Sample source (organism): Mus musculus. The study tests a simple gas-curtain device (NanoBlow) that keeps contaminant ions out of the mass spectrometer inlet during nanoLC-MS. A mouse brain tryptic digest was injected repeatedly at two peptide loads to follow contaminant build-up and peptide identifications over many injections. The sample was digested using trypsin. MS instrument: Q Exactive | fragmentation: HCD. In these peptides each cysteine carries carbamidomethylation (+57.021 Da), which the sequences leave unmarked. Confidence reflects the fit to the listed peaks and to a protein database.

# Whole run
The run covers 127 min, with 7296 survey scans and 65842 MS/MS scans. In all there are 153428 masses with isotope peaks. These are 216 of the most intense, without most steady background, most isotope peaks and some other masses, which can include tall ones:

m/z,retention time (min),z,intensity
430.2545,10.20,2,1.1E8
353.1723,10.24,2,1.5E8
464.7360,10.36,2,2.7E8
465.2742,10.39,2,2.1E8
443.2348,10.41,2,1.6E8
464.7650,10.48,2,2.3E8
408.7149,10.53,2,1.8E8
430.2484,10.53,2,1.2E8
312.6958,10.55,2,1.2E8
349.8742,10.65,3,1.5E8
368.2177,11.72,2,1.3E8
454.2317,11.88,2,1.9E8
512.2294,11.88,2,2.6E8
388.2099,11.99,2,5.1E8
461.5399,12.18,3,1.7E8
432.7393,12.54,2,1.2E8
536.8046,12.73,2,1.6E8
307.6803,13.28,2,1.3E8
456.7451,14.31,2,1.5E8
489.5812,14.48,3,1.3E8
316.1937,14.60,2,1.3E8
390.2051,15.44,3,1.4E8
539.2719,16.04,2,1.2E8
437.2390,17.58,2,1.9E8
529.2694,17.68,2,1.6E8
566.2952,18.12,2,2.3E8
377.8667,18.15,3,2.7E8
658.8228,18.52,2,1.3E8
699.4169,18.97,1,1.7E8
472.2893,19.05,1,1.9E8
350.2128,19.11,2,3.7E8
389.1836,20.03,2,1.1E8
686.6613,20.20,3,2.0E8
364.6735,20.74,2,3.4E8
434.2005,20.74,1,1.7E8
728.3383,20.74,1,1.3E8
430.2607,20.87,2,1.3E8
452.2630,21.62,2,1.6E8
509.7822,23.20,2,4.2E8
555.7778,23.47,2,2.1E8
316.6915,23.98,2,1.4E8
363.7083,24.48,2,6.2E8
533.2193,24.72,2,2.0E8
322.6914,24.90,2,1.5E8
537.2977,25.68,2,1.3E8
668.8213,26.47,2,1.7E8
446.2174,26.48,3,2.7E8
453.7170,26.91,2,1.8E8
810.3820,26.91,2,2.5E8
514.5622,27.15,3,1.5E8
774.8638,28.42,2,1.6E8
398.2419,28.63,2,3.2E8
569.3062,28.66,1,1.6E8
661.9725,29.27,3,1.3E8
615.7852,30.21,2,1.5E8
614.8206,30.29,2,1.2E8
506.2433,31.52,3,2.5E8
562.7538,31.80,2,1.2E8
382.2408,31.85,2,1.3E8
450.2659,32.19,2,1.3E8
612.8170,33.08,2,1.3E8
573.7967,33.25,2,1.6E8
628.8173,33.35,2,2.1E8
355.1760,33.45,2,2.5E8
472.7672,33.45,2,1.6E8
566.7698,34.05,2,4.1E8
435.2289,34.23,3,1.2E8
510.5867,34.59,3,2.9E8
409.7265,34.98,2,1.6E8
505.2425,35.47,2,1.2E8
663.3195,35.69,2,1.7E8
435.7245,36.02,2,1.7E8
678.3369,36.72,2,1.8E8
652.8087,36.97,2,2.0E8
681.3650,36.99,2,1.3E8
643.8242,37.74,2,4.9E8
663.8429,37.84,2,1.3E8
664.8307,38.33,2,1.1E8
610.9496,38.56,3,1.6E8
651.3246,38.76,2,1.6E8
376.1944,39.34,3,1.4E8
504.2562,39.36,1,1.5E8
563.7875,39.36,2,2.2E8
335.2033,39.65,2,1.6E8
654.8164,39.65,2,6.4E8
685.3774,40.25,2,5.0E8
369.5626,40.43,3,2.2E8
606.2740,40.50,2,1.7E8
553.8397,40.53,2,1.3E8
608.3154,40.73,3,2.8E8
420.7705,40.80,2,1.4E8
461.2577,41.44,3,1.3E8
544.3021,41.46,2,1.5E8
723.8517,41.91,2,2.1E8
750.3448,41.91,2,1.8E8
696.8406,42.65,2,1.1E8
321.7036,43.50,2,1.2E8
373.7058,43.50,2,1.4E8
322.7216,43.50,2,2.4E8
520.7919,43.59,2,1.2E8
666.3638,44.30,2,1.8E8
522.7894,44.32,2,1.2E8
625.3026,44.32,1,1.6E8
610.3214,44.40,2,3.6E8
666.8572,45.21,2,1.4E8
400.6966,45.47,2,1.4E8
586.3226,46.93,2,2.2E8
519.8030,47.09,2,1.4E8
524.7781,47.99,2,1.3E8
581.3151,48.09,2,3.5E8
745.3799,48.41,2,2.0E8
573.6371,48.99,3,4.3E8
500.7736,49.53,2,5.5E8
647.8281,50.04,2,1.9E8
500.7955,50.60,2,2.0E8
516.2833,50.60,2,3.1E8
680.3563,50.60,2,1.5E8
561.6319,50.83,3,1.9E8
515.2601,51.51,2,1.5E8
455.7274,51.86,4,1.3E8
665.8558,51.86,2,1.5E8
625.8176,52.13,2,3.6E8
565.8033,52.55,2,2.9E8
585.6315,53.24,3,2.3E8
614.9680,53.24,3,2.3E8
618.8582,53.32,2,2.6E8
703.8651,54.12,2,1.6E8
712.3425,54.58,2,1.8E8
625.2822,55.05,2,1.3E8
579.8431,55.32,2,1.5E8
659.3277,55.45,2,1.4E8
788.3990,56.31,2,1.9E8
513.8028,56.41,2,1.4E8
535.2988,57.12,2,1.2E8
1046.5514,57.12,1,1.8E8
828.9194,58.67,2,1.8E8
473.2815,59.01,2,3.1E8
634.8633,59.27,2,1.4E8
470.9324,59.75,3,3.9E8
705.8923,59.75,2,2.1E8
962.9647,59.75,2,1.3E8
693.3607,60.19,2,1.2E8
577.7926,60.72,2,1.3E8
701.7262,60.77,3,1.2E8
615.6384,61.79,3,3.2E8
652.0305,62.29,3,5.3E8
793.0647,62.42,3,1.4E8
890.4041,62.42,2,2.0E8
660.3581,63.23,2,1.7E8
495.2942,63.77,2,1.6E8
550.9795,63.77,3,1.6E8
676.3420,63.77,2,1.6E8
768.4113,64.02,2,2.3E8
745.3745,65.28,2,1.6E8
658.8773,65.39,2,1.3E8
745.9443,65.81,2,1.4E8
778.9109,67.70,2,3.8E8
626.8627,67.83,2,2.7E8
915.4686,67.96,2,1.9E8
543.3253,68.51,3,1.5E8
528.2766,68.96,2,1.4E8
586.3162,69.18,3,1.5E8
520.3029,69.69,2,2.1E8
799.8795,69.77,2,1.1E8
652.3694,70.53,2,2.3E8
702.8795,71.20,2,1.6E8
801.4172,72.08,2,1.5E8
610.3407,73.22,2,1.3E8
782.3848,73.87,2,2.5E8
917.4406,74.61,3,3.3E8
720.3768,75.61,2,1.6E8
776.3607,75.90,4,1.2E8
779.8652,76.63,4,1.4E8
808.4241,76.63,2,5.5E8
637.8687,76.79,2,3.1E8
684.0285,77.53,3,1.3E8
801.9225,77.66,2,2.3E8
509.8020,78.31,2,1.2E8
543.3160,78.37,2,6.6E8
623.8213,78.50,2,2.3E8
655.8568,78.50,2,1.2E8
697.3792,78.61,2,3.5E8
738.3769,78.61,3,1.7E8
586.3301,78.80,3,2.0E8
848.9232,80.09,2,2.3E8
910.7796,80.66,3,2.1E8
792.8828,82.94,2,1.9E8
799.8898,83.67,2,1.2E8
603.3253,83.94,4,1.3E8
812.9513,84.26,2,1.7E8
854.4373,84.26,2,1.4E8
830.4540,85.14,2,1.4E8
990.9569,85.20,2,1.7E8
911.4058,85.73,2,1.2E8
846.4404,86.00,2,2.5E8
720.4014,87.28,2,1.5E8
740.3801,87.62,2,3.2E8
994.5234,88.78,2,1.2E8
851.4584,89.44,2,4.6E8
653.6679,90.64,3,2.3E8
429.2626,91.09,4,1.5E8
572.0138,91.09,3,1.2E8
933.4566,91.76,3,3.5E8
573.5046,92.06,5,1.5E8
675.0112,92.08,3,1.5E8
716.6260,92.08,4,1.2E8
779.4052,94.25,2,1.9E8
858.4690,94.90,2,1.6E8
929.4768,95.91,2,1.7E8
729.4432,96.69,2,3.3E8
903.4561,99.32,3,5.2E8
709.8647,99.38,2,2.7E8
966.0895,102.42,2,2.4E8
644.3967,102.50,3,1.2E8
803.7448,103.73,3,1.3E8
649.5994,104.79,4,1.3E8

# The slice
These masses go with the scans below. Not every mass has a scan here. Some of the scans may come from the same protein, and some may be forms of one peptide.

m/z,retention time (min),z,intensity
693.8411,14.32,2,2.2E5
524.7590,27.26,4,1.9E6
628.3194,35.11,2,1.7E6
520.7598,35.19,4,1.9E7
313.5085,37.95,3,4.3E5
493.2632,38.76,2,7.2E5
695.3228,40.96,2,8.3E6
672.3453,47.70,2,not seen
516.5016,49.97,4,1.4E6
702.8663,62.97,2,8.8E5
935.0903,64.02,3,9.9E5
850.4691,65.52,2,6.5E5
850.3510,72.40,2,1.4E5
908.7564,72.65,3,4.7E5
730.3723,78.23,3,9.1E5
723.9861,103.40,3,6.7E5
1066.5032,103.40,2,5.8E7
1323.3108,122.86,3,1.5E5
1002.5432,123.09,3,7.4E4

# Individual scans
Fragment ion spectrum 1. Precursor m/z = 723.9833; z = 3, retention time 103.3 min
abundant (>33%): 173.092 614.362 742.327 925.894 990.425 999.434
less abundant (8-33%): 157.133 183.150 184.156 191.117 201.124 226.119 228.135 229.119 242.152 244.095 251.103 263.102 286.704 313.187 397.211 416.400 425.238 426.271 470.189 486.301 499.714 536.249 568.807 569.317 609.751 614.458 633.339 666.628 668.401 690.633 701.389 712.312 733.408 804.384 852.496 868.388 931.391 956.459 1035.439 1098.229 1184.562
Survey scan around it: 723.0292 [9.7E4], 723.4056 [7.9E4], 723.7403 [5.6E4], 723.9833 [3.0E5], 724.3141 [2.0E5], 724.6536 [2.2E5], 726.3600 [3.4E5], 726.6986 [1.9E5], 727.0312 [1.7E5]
Fragment assignments: y3 397.211; y6 742.327; y8 956.459; y9^2+ 536.249; y10 1184.562; y15^2+ 868.388; y16^2+ 925.894; y17^2+ 999.434; y17^3+ 666.628; b2 173.092; y17-18^2+ 990.425
Match: TAFDEAIAELDTLSEESYK and a calcium ion in place of two protons (+37.947 Da), position not fixed by the fragments
Estimated confidence: 0.40
Could also be: something else, probability 0.60

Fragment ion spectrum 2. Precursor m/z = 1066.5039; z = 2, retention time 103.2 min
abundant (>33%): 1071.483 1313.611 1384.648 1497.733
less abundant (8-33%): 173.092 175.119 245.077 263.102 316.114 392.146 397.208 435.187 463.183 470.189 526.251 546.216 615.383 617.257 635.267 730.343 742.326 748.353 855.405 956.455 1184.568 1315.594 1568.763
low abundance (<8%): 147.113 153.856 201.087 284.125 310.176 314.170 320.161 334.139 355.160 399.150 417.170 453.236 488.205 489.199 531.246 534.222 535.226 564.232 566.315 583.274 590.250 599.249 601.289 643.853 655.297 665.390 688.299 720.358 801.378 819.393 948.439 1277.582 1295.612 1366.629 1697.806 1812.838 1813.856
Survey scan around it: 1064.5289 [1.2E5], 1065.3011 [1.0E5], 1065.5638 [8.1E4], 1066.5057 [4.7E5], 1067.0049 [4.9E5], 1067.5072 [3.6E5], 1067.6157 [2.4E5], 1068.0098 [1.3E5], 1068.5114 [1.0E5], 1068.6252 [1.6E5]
Fragment assignments: y1 147.113; y2 310.176; y3 397.208; y4 526.251; y5 655.297; y6 742.326; y7 855.405; y8 956.455; y9 1071.483; y10 1184.568; y11 1313.611; y12 1384.648; y13 1497.733; y14 1568.763; y15 1697.806; y16 1812.838; b2 173.092; b3 320.161; b4 435.187; b5 564.232; b6 635.267; b7 748.353; b8 819.393; b9 948.439; b12 1277.582; y11-18 1295.612; y12-18 1366.629; b5-18 546.216; b6-18 617.257; b7-18 730.343; b8-18 801.378; a7 720.358; internal EA 201.087; internal DE 245.077; internal FD 263.102; internal EAI 314.170; internal DEA 316.114; internal AFD 334.139; internal FDE 392.146; internal AFDE 463.183; y16 isotope 1813.856
Match: TAFDEAIAELDTLSEESYK
Estimated confidence: 0.99

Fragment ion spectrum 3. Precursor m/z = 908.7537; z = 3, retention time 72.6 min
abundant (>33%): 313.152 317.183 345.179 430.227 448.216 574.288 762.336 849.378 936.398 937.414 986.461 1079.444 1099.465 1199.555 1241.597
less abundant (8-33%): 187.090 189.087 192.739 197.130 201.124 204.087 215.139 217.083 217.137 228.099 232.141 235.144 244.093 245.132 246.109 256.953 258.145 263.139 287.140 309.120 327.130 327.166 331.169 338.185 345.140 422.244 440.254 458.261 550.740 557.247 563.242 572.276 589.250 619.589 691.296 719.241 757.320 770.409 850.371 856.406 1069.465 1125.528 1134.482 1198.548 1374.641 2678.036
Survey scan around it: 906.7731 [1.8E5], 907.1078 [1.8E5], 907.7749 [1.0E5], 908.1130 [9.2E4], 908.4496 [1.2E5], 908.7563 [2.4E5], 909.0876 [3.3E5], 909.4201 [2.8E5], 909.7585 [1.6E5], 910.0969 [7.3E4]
Fragment assignments: y2 232.141; y4 448.216; y5 563.242; y6 691.296; y7 762.336; y8 849.378; y9 936.398; y10 1099.465; y11 1198.548; b2 189.087; b3 246.109; b4 345.179; b5 458.261; b8 770.409; b11 1125.528; b3-18 228.099; b4-18 327.166; b5-18 440.254; a4 317.183; internal TGV 258.145; internal PTN 313.152; internal PEESWQ 757.320; y11 isotope 1199.555
Match: STGVLPTNPEESWQVYSSAQDSEGR
Estimated confidence: 0.99

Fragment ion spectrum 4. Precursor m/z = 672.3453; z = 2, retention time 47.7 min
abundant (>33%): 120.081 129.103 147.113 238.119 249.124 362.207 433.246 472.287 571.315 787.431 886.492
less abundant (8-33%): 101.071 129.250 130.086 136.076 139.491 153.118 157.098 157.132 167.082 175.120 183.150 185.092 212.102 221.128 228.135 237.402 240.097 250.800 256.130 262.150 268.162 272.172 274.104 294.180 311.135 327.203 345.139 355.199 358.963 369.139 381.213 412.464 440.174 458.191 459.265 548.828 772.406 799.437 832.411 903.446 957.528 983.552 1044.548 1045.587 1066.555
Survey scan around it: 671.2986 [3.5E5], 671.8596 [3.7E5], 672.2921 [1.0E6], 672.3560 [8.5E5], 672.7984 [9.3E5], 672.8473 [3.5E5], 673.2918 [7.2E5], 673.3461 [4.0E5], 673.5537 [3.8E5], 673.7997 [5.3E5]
Fragment assignments: y1 175.120; y2 262.150; y4 472.287; y7 787.431; y8 886.492; y9 957.528; y10 1044.548; y11^2+ 571.315; b5 458.191; b4-18 369.139; b5-18 440.174; internal PSA-18 238.119; internal PSA 256.130; internal PSAV 355.199
Match: DSPSAVDTVPLSR
Estimated confidence: 0.99

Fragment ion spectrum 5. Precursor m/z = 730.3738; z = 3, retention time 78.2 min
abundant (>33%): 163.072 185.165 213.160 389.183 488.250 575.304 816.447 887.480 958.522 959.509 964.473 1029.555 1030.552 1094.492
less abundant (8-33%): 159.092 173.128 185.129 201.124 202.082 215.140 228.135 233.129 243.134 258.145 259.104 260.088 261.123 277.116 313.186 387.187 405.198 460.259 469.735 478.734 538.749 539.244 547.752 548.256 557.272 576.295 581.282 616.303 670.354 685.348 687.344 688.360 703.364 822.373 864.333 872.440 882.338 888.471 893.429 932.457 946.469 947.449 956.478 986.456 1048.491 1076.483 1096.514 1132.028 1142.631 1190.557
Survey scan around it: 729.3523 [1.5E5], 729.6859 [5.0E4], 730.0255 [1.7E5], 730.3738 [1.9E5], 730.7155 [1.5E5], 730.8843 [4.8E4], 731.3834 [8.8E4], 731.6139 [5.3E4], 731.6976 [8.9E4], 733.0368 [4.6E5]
Fragment assignments: y3 405.198; y5 575.304; y6 703.364; y7 816.447; y8 887.480; y9 958.522; y10 1029.555; y11 1142.631; b11^2+ 616.303; b13^2+ 687.344; y2-18 258.145; y3-18 387.187; y6-18 685.348; internal ALQ 313.186; y10 isotope 1030.552
Match: QKLEETSACLAAALQAVEEK
Estimated confidence: 0.90

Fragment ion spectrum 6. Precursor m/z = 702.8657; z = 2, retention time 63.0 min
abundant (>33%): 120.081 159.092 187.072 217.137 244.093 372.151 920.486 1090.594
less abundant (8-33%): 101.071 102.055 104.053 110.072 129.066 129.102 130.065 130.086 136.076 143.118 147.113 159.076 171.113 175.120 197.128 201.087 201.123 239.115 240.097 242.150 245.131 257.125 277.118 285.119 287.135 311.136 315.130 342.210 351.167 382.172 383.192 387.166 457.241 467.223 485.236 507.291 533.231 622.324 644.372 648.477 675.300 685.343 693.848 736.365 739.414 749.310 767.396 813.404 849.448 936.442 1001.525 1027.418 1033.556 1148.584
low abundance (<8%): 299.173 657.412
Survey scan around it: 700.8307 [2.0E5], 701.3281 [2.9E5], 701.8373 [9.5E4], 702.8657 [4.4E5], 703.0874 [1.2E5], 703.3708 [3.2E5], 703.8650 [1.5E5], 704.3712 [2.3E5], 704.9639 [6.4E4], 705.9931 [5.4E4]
Fragment assignments: y1 175.120; y5 644.372; y8 1001.525; y9 1148.584; b2 257.125; b4 533.231; b2-18 239.115; b2-17 240.097; b3-17 387.166; a1 101.071; parent-18^2+ 693.848; immonium E 102.055; immonium F 120.081
Match: QQFEEVVQELR
Estimated confidence: 0.99

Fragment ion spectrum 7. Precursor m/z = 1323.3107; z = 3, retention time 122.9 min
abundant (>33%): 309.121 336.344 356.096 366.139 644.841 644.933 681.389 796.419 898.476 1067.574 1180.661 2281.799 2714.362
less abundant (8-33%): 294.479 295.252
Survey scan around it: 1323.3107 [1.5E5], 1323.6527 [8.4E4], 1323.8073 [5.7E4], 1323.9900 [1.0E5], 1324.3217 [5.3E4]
Fragment assignments: y7 681.389; y8 796.419; y11 1067.574; y12 1180.661
Match: SSSQAEAPPGSDSTNNALSLLDEELLCLGLTDPAPTAPK selected as M+1
Estimated confidence: 0.25
Could also be: SSSQAEAPPGSDSTNN[+0.9840]ALSLLDEELLCLGLTDPAPTAPK, probability 0.15; SSSQAEAPPGSDSTN[+0.9840]NALSLLDEELLCLGLTDPAPTAPK, probability 0.15; something else, probability 0.45
A deamidated peptide is hard to tell from a heavier isotope of the unmodified one.

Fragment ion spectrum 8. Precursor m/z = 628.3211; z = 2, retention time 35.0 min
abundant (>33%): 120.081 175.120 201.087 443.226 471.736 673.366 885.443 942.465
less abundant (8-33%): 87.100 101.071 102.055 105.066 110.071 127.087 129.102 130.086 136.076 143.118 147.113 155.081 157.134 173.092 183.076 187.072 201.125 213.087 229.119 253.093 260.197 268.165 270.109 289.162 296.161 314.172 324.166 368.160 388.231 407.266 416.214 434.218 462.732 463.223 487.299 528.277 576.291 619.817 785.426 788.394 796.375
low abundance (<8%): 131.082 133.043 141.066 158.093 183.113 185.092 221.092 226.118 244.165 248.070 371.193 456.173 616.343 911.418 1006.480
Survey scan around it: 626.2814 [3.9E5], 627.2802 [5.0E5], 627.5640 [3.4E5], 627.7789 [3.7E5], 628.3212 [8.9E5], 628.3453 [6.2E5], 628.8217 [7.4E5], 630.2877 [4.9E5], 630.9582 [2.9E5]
Fragment assignments: y1 175.120; y2 289.162; y3 388.231; y4 487.299; y5 616.343; y6 673.366; y7 788.394; y8 885.443; y8^2+ 443.226; y9 942.465; y9^2+ 471.736; y10^2+ 528.277; b2 201.087; b3 314.172; b4 371.193; y1-17 158.093; y8-18^2+ 434.218; y9-18^2+ 462.732; y9-17^2+ 463.223; b2-18 183.076; b3-18 296.161; a1 102.055; a2 173.092; internal GP-28 127.087; internal GP 155.081; internal PD-28 185.092; internal GE 187.072; internal EV-28 201.125; internal PD 213.087; internal EV 229.119; internal IGP 268.165; internal GPD 270.109
Match: EAIGPDGEVVNR
Estimated confidence: 0.99

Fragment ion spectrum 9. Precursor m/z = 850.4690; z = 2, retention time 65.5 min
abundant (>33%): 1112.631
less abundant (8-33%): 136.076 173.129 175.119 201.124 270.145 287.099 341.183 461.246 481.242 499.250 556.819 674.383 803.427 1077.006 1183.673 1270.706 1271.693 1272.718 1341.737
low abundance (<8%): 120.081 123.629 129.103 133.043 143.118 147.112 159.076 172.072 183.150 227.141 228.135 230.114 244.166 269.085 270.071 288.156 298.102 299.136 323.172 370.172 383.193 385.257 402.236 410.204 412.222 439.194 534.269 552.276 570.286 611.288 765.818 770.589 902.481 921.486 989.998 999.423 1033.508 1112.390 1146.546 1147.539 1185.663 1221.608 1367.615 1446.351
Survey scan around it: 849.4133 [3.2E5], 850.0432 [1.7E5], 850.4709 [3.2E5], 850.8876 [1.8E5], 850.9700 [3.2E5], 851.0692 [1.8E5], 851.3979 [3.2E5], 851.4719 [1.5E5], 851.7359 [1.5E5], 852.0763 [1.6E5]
Fragment assignments: y1 175.119; y3 385.257; y6 674.383; y7 803.427; y10 1112.631; y10^2+ 556.819; y11 1183.673; y12 1270.706; y13 1341.737; b2 201.124; b3 288.156; b3-18 270.145; b4-18 341.183; b5-18 412.222; b6-18 499.250; b7-18 570.286; a2 173.129; internal SA 159.076; internal SAA 230.114
Match: SLSAASAPLVETSTPLR
Estimated confidence: 0.99

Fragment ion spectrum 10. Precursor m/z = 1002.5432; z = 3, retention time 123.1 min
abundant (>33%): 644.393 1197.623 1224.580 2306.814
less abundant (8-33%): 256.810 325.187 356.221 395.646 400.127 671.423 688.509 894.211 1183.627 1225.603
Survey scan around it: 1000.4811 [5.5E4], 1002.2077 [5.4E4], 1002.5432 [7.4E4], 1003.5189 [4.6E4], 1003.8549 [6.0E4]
Fragment assignments: y6 644.393; y11 1197.623; b10 1225.603
Match: VETHRDLSTWTRILVQGCHAAAELIK selected as M+1
Estimated confidence: 0.60
Could also be: something else, probability 0.40

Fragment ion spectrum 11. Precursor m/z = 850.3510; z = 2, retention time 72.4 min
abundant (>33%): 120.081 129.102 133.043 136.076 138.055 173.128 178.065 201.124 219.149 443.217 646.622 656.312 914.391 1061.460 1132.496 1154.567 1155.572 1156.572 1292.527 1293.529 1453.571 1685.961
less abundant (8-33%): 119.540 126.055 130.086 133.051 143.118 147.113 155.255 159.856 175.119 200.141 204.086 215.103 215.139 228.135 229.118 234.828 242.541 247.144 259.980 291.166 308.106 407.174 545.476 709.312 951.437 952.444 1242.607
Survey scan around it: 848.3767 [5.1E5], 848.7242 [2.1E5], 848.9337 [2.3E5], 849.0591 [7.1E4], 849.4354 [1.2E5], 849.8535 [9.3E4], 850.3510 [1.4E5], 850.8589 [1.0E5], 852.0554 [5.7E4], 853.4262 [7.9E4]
Fragment assignments: y1 147.113; y3 291.166; y6 656.312; y8 914.391; y9 1061.460; y10 1132.496; y11 1292.527; b2 247.144; b3 407.174; y1-18 129.102; y1-17 130.086; a2 219.149; immonium F 120.081; immonium C(cam) 133.043; y11 isotope 1293.529
Match: VFCCAFEESMFGSK selected as M+1
Estimated confidence: 0.99

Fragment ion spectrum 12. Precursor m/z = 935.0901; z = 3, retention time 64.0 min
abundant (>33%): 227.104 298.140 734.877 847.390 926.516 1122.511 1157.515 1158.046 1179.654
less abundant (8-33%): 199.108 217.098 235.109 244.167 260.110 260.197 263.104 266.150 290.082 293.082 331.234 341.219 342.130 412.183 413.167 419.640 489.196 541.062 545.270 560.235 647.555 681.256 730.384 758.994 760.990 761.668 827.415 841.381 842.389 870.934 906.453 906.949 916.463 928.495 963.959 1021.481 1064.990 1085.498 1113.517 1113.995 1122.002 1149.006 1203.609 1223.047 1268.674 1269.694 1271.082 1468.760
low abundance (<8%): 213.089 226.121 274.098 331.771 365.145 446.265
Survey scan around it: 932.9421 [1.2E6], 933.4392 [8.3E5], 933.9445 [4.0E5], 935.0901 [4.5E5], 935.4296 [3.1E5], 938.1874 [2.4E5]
Fragment assignments: y2 260.197; y3 331.234; y4 446.265; y6 730.384; y8 926.516; y11 1179.654; y15^2+ 870.934; y16^2+ 906.453; y17^2+ 963.959; y18^2+ 1021.481; y19^2+ 1064.990; y20^2+ 1122.511; y21^2+ 1158.046; y23^2+ 1271.082; b2 263.104; b4 489.196; b5 560.235; y20-18^2+ 1113.517; y20-17^2+ 1113.995; y21-18^2+ 1149.006; a2 235.109; internal PEA 298.140; internal DPE 342.130; internal DPEA 413.167; y16^2+ isotope 906.949
Match: FDPEAN[+0.9840]SDDACTYHPGVPVFHDALK
Estimated confidence: 0.90
Could also be: FDPEANSDDACTYHPGVPVFHDALK selected as M+1, probability 0.05
A deamidated peptide is hard to tell from a heavier isotope of the unmodified one.

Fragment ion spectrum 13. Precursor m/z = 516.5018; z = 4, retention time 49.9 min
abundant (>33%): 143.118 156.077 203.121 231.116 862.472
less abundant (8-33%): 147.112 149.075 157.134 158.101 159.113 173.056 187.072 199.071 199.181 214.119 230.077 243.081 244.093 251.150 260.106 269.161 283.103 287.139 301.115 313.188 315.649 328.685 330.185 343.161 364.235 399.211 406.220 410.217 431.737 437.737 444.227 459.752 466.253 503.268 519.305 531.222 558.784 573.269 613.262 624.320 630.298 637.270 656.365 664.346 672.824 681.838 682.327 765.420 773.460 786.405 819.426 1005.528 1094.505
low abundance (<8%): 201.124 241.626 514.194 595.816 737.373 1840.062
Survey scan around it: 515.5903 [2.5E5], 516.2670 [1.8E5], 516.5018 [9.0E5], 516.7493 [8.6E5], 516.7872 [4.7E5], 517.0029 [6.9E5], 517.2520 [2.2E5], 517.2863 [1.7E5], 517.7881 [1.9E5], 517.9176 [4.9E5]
Fragment assignments: y1 156.077; y2 269.161; y3 406.220; y4 519.305; y5 656.365; y5^2+ 328.685; y6 819.426; y6^2+ 410.217; y7^2+ 459.752; y8 1005.528; y8^2+ 503.268; y11^2+ 624.320; y12^2+ 681.838; b2 231.116; b3 330.185; b4 444.227; b5 573.269; b6 630.298; y2-18 251.150; y9-17^2+ 558.784; y12-18^2+ 672.824; b6-17 613.262; a2 203.121; internal DG 173.056; internal EG 187.072; internal VN 214.119; internal DGG 230.077; internal NE 244.093; internal NEG-18 283.103; internal NEG 301.115; internal VVN 313.188; internal VNE 343.161; internal IHL 364.235
Match: MVVNEGADGGQSVYHIHLH
Estimated confidence: 0.99

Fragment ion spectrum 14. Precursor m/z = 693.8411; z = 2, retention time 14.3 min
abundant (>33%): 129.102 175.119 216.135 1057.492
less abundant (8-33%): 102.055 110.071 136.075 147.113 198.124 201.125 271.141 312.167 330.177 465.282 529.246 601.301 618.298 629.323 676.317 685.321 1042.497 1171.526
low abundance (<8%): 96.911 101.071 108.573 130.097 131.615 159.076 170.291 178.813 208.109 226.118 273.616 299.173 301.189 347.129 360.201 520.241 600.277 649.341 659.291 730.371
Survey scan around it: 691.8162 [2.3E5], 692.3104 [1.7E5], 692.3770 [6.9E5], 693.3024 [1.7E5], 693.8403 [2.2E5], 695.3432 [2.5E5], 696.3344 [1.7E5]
Fragment assignments: y1 175.119; y3 360.201; y6 730.371; y9 1057.492; y9^2+ 529.246; y10 1171.526; b2 216.135; b3 330.177; y5-17 600.277; y9-18^2+ 520.241; b2-18 198.124; b3-18 312.167; parent-17^2+ 685.321; immonium Q 101.071; immonium E 102.055
Match: SKNPDDLQEANR
Estimated confidence: 0.90

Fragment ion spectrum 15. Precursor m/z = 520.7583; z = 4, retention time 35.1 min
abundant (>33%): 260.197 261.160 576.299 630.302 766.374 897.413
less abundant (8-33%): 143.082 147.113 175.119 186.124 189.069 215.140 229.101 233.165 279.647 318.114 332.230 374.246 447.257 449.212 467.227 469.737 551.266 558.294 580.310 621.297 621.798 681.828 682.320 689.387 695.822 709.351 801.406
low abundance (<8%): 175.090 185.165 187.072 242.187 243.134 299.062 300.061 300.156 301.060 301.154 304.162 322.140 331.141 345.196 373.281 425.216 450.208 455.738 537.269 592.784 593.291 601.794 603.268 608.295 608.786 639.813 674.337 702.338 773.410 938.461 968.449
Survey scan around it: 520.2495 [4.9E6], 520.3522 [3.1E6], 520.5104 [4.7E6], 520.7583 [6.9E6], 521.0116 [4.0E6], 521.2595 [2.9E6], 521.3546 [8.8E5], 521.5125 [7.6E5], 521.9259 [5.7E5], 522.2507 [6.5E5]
Fragment assignments: y1 147.113; y3 332.230; y4 447.257; y5 576.299; y6 689.387; y6^2+ 345.196; y11^2+ 639.813; y16^4+ 467.227; b5 603.268; b6 702.338; b7 801.406; b8 938.461; b8^2+ 469.737; b9^2+ 551.266; b10^2+ 601.794; b11^2+ 630.302; b12^2+ 695.822; y5-18 558.294; y5-18^2+ 279.647; b10-18^2+ 592.784; b11-18^2+ 621.297; a6 674.337; a7 773.410; internal YTG 322.140; b11-18^2+ isotope 621.798
Match: RGQTCVVHYTGMLEDGKK selected as M+1
Estimated confidence: 0.90

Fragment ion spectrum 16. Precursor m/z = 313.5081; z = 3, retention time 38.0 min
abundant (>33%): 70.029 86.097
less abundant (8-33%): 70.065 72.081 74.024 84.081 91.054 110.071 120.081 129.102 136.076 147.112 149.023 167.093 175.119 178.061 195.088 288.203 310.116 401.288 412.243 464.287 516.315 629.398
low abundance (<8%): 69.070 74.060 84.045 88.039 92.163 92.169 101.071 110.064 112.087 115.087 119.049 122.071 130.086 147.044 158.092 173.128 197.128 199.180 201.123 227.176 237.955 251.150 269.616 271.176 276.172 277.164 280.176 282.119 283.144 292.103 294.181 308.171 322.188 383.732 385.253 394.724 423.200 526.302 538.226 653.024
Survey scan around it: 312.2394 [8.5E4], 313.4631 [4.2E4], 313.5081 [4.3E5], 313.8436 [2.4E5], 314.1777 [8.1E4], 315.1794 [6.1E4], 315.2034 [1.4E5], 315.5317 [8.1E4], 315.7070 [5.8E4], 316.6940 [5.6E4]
Fragment assignments: y1 175.119; y2 288.203; y3 401.288; y4 516.315; y5 629.398; y6^2+ 383.732; y7^2+ 412.243; b3 310.116; b4 423.200; b5 538.226; b5^2+ 269.616; y1-17 158.092; y2-17 271.176; b3-18 292.103; a1 88.039; a3 282.119; internal GH-28 167.093; internal GH 195.088; internal II-28 199.180; internal II 227.176; internal HI 251.150; internal GHI 308.171; immonium L/I 86.097; immonium H 110.071; immonium R-17 112.087
Match: N[+0.9840]GHIDIIR
Estimated confidence: 0.99

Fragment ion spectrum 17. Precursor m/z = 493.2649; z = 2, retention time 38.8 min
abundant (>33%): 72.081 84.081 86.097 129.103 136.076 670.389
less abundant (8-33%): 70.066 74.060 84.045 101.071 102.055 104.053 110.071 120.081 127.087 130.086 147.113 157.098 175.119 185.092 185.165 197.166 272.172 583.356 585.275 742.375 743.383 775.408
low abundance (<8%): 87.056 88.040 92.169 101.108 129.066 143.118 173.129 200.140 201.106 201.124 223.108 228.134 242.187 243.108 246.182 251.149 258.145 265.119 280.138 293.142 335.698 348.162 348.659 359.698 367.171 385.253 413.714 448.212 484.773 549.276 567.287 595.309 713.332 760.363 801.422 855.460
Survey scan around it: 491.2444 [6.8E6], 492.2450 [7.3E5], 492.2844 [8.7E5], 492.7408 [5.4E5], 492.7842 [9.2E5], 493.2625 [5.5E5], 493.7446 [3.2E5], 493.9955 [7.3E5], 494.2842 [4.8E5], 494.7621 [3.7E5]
Fragment assignments: y1 175.119; y2 272.172; y3 385.253; y6 670.389; y6^2+ 335.698; y7 801.422; b2 185.092; a2 157.098; immonium P 70.066; immonium T 74.060; immonium L/I 86.097; immonium M 104.053
Match: SPMPSTLPR
Estimated confidence: 0.99

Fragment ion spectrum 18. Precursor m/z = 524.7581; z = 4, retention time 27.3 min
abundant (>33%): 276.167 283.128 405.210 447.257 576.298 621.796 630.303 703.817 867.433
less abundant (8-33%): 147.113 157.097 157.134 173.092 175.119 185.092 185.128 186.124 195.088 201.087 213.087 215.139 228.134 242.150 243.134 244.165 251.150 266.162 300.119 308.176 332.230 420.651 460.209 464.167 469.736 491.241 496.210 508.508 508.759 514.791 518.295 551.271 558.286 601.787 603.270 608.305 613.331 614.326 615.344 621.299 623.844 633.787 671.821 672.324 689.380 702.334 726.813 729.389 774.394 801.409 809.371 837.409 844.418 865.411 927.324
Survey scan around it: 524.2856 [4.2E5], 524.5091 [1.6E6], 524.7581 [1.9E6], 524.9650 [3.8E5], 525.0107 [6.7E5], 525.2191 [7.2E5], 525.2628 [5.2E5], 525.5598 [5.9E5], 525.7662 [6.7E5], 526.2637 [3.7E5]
Fragment assignments: y1 147.113; y3 332.230; y4 447.257; y5 576.298; y6 689.380; b5 603.270; b6 702.334; b7 801.409; b8^2+ 469.736; b9^2+ 551.271; b10^2+ 601.787; b11^2+ 630.303; b12^2+ 703.817; y5-18 558.286; b11-18^2+ 621.299; b11-17^2+ 621.796; parent-64^4+ 508.508; parent-64^4+ isotope 508.759
Match: RGQTCVVHYTGM[+15.9949]LEDGKK selected as M+1
Estimated confidence: 0.90

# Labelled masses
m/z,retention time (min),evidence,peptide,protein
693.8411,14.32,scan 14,SKNPDDLQEANR,Gga3
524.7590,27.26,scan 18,RGQTCVVHYTGM[+15.9949]LEDGKK selected as M+1,Fkbp1a
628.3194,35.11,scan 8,EAIGPDGEVVNR,Caskin1
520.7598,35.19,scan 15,RGQTCVVHYTGMLEDGKK selected as M+1,Fkbp1a
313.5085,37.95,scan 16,N[+0.9840]GHIDIIR,Caskin1
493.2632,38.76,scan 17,SPMPSTLPR,Arhgap32
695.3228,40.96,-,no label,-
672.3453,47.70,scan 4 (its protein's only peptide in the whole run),DSPSAVDTVPLSR,Gdpgp1 (rests on one peptide)
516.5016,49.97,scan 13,MVVNEGADGGQSVYHIHLH,Hint1
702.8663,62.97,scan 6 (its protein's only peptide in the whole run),QQFEEVVQELR,Plekhd1 (rests on one peptide)
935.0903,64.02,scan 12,FDPEAN[+0.9840]SDDACTYHPGVPVFHDALK,Chordc1
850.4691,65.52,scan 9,SLSAASAPLVETSTPLR,Pcsk1n
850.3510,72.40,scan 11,VFCCAFEESMFGSK selected as M+1,Gabbr2
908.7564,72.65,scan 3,STGVLPTNPEESWQVYSSAQDSEGR,Olfm1
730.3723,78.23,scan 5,QKLEETSACLAAALQAVEEK,Caskin1
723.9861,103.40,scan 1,TAFDEAIAELDTLSEESYK with a calcium ion in place of two protons (+37.947 Da) (unlocalised) (only a guess),"Ywhaz, if the peptide is right"
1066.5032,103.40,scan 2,TAFDEAIAELDTLSEESYK,Ywhaz
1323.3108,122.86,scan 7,SSSQAEAPPGSDSTNNALSLLDEELLCLGLTDPAPTAPK selected as M+1 (only a guess),"Gga3, if the peptide is right"
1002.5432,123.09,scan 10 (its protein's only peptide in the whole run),VETHRDLSTWTRILVQGCHAAAELIK selected as M+1 (uncertain),"Sntb2, if the peptide is right (rests on one peptide)"

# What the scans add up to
- Scans 5, 8 and 16: 3 peptides of Caskin-1 (Caskin1, Q6P9K8). These scans cover residues 199-206, 1053-1064 and 1370-1389 of its 1431 residues.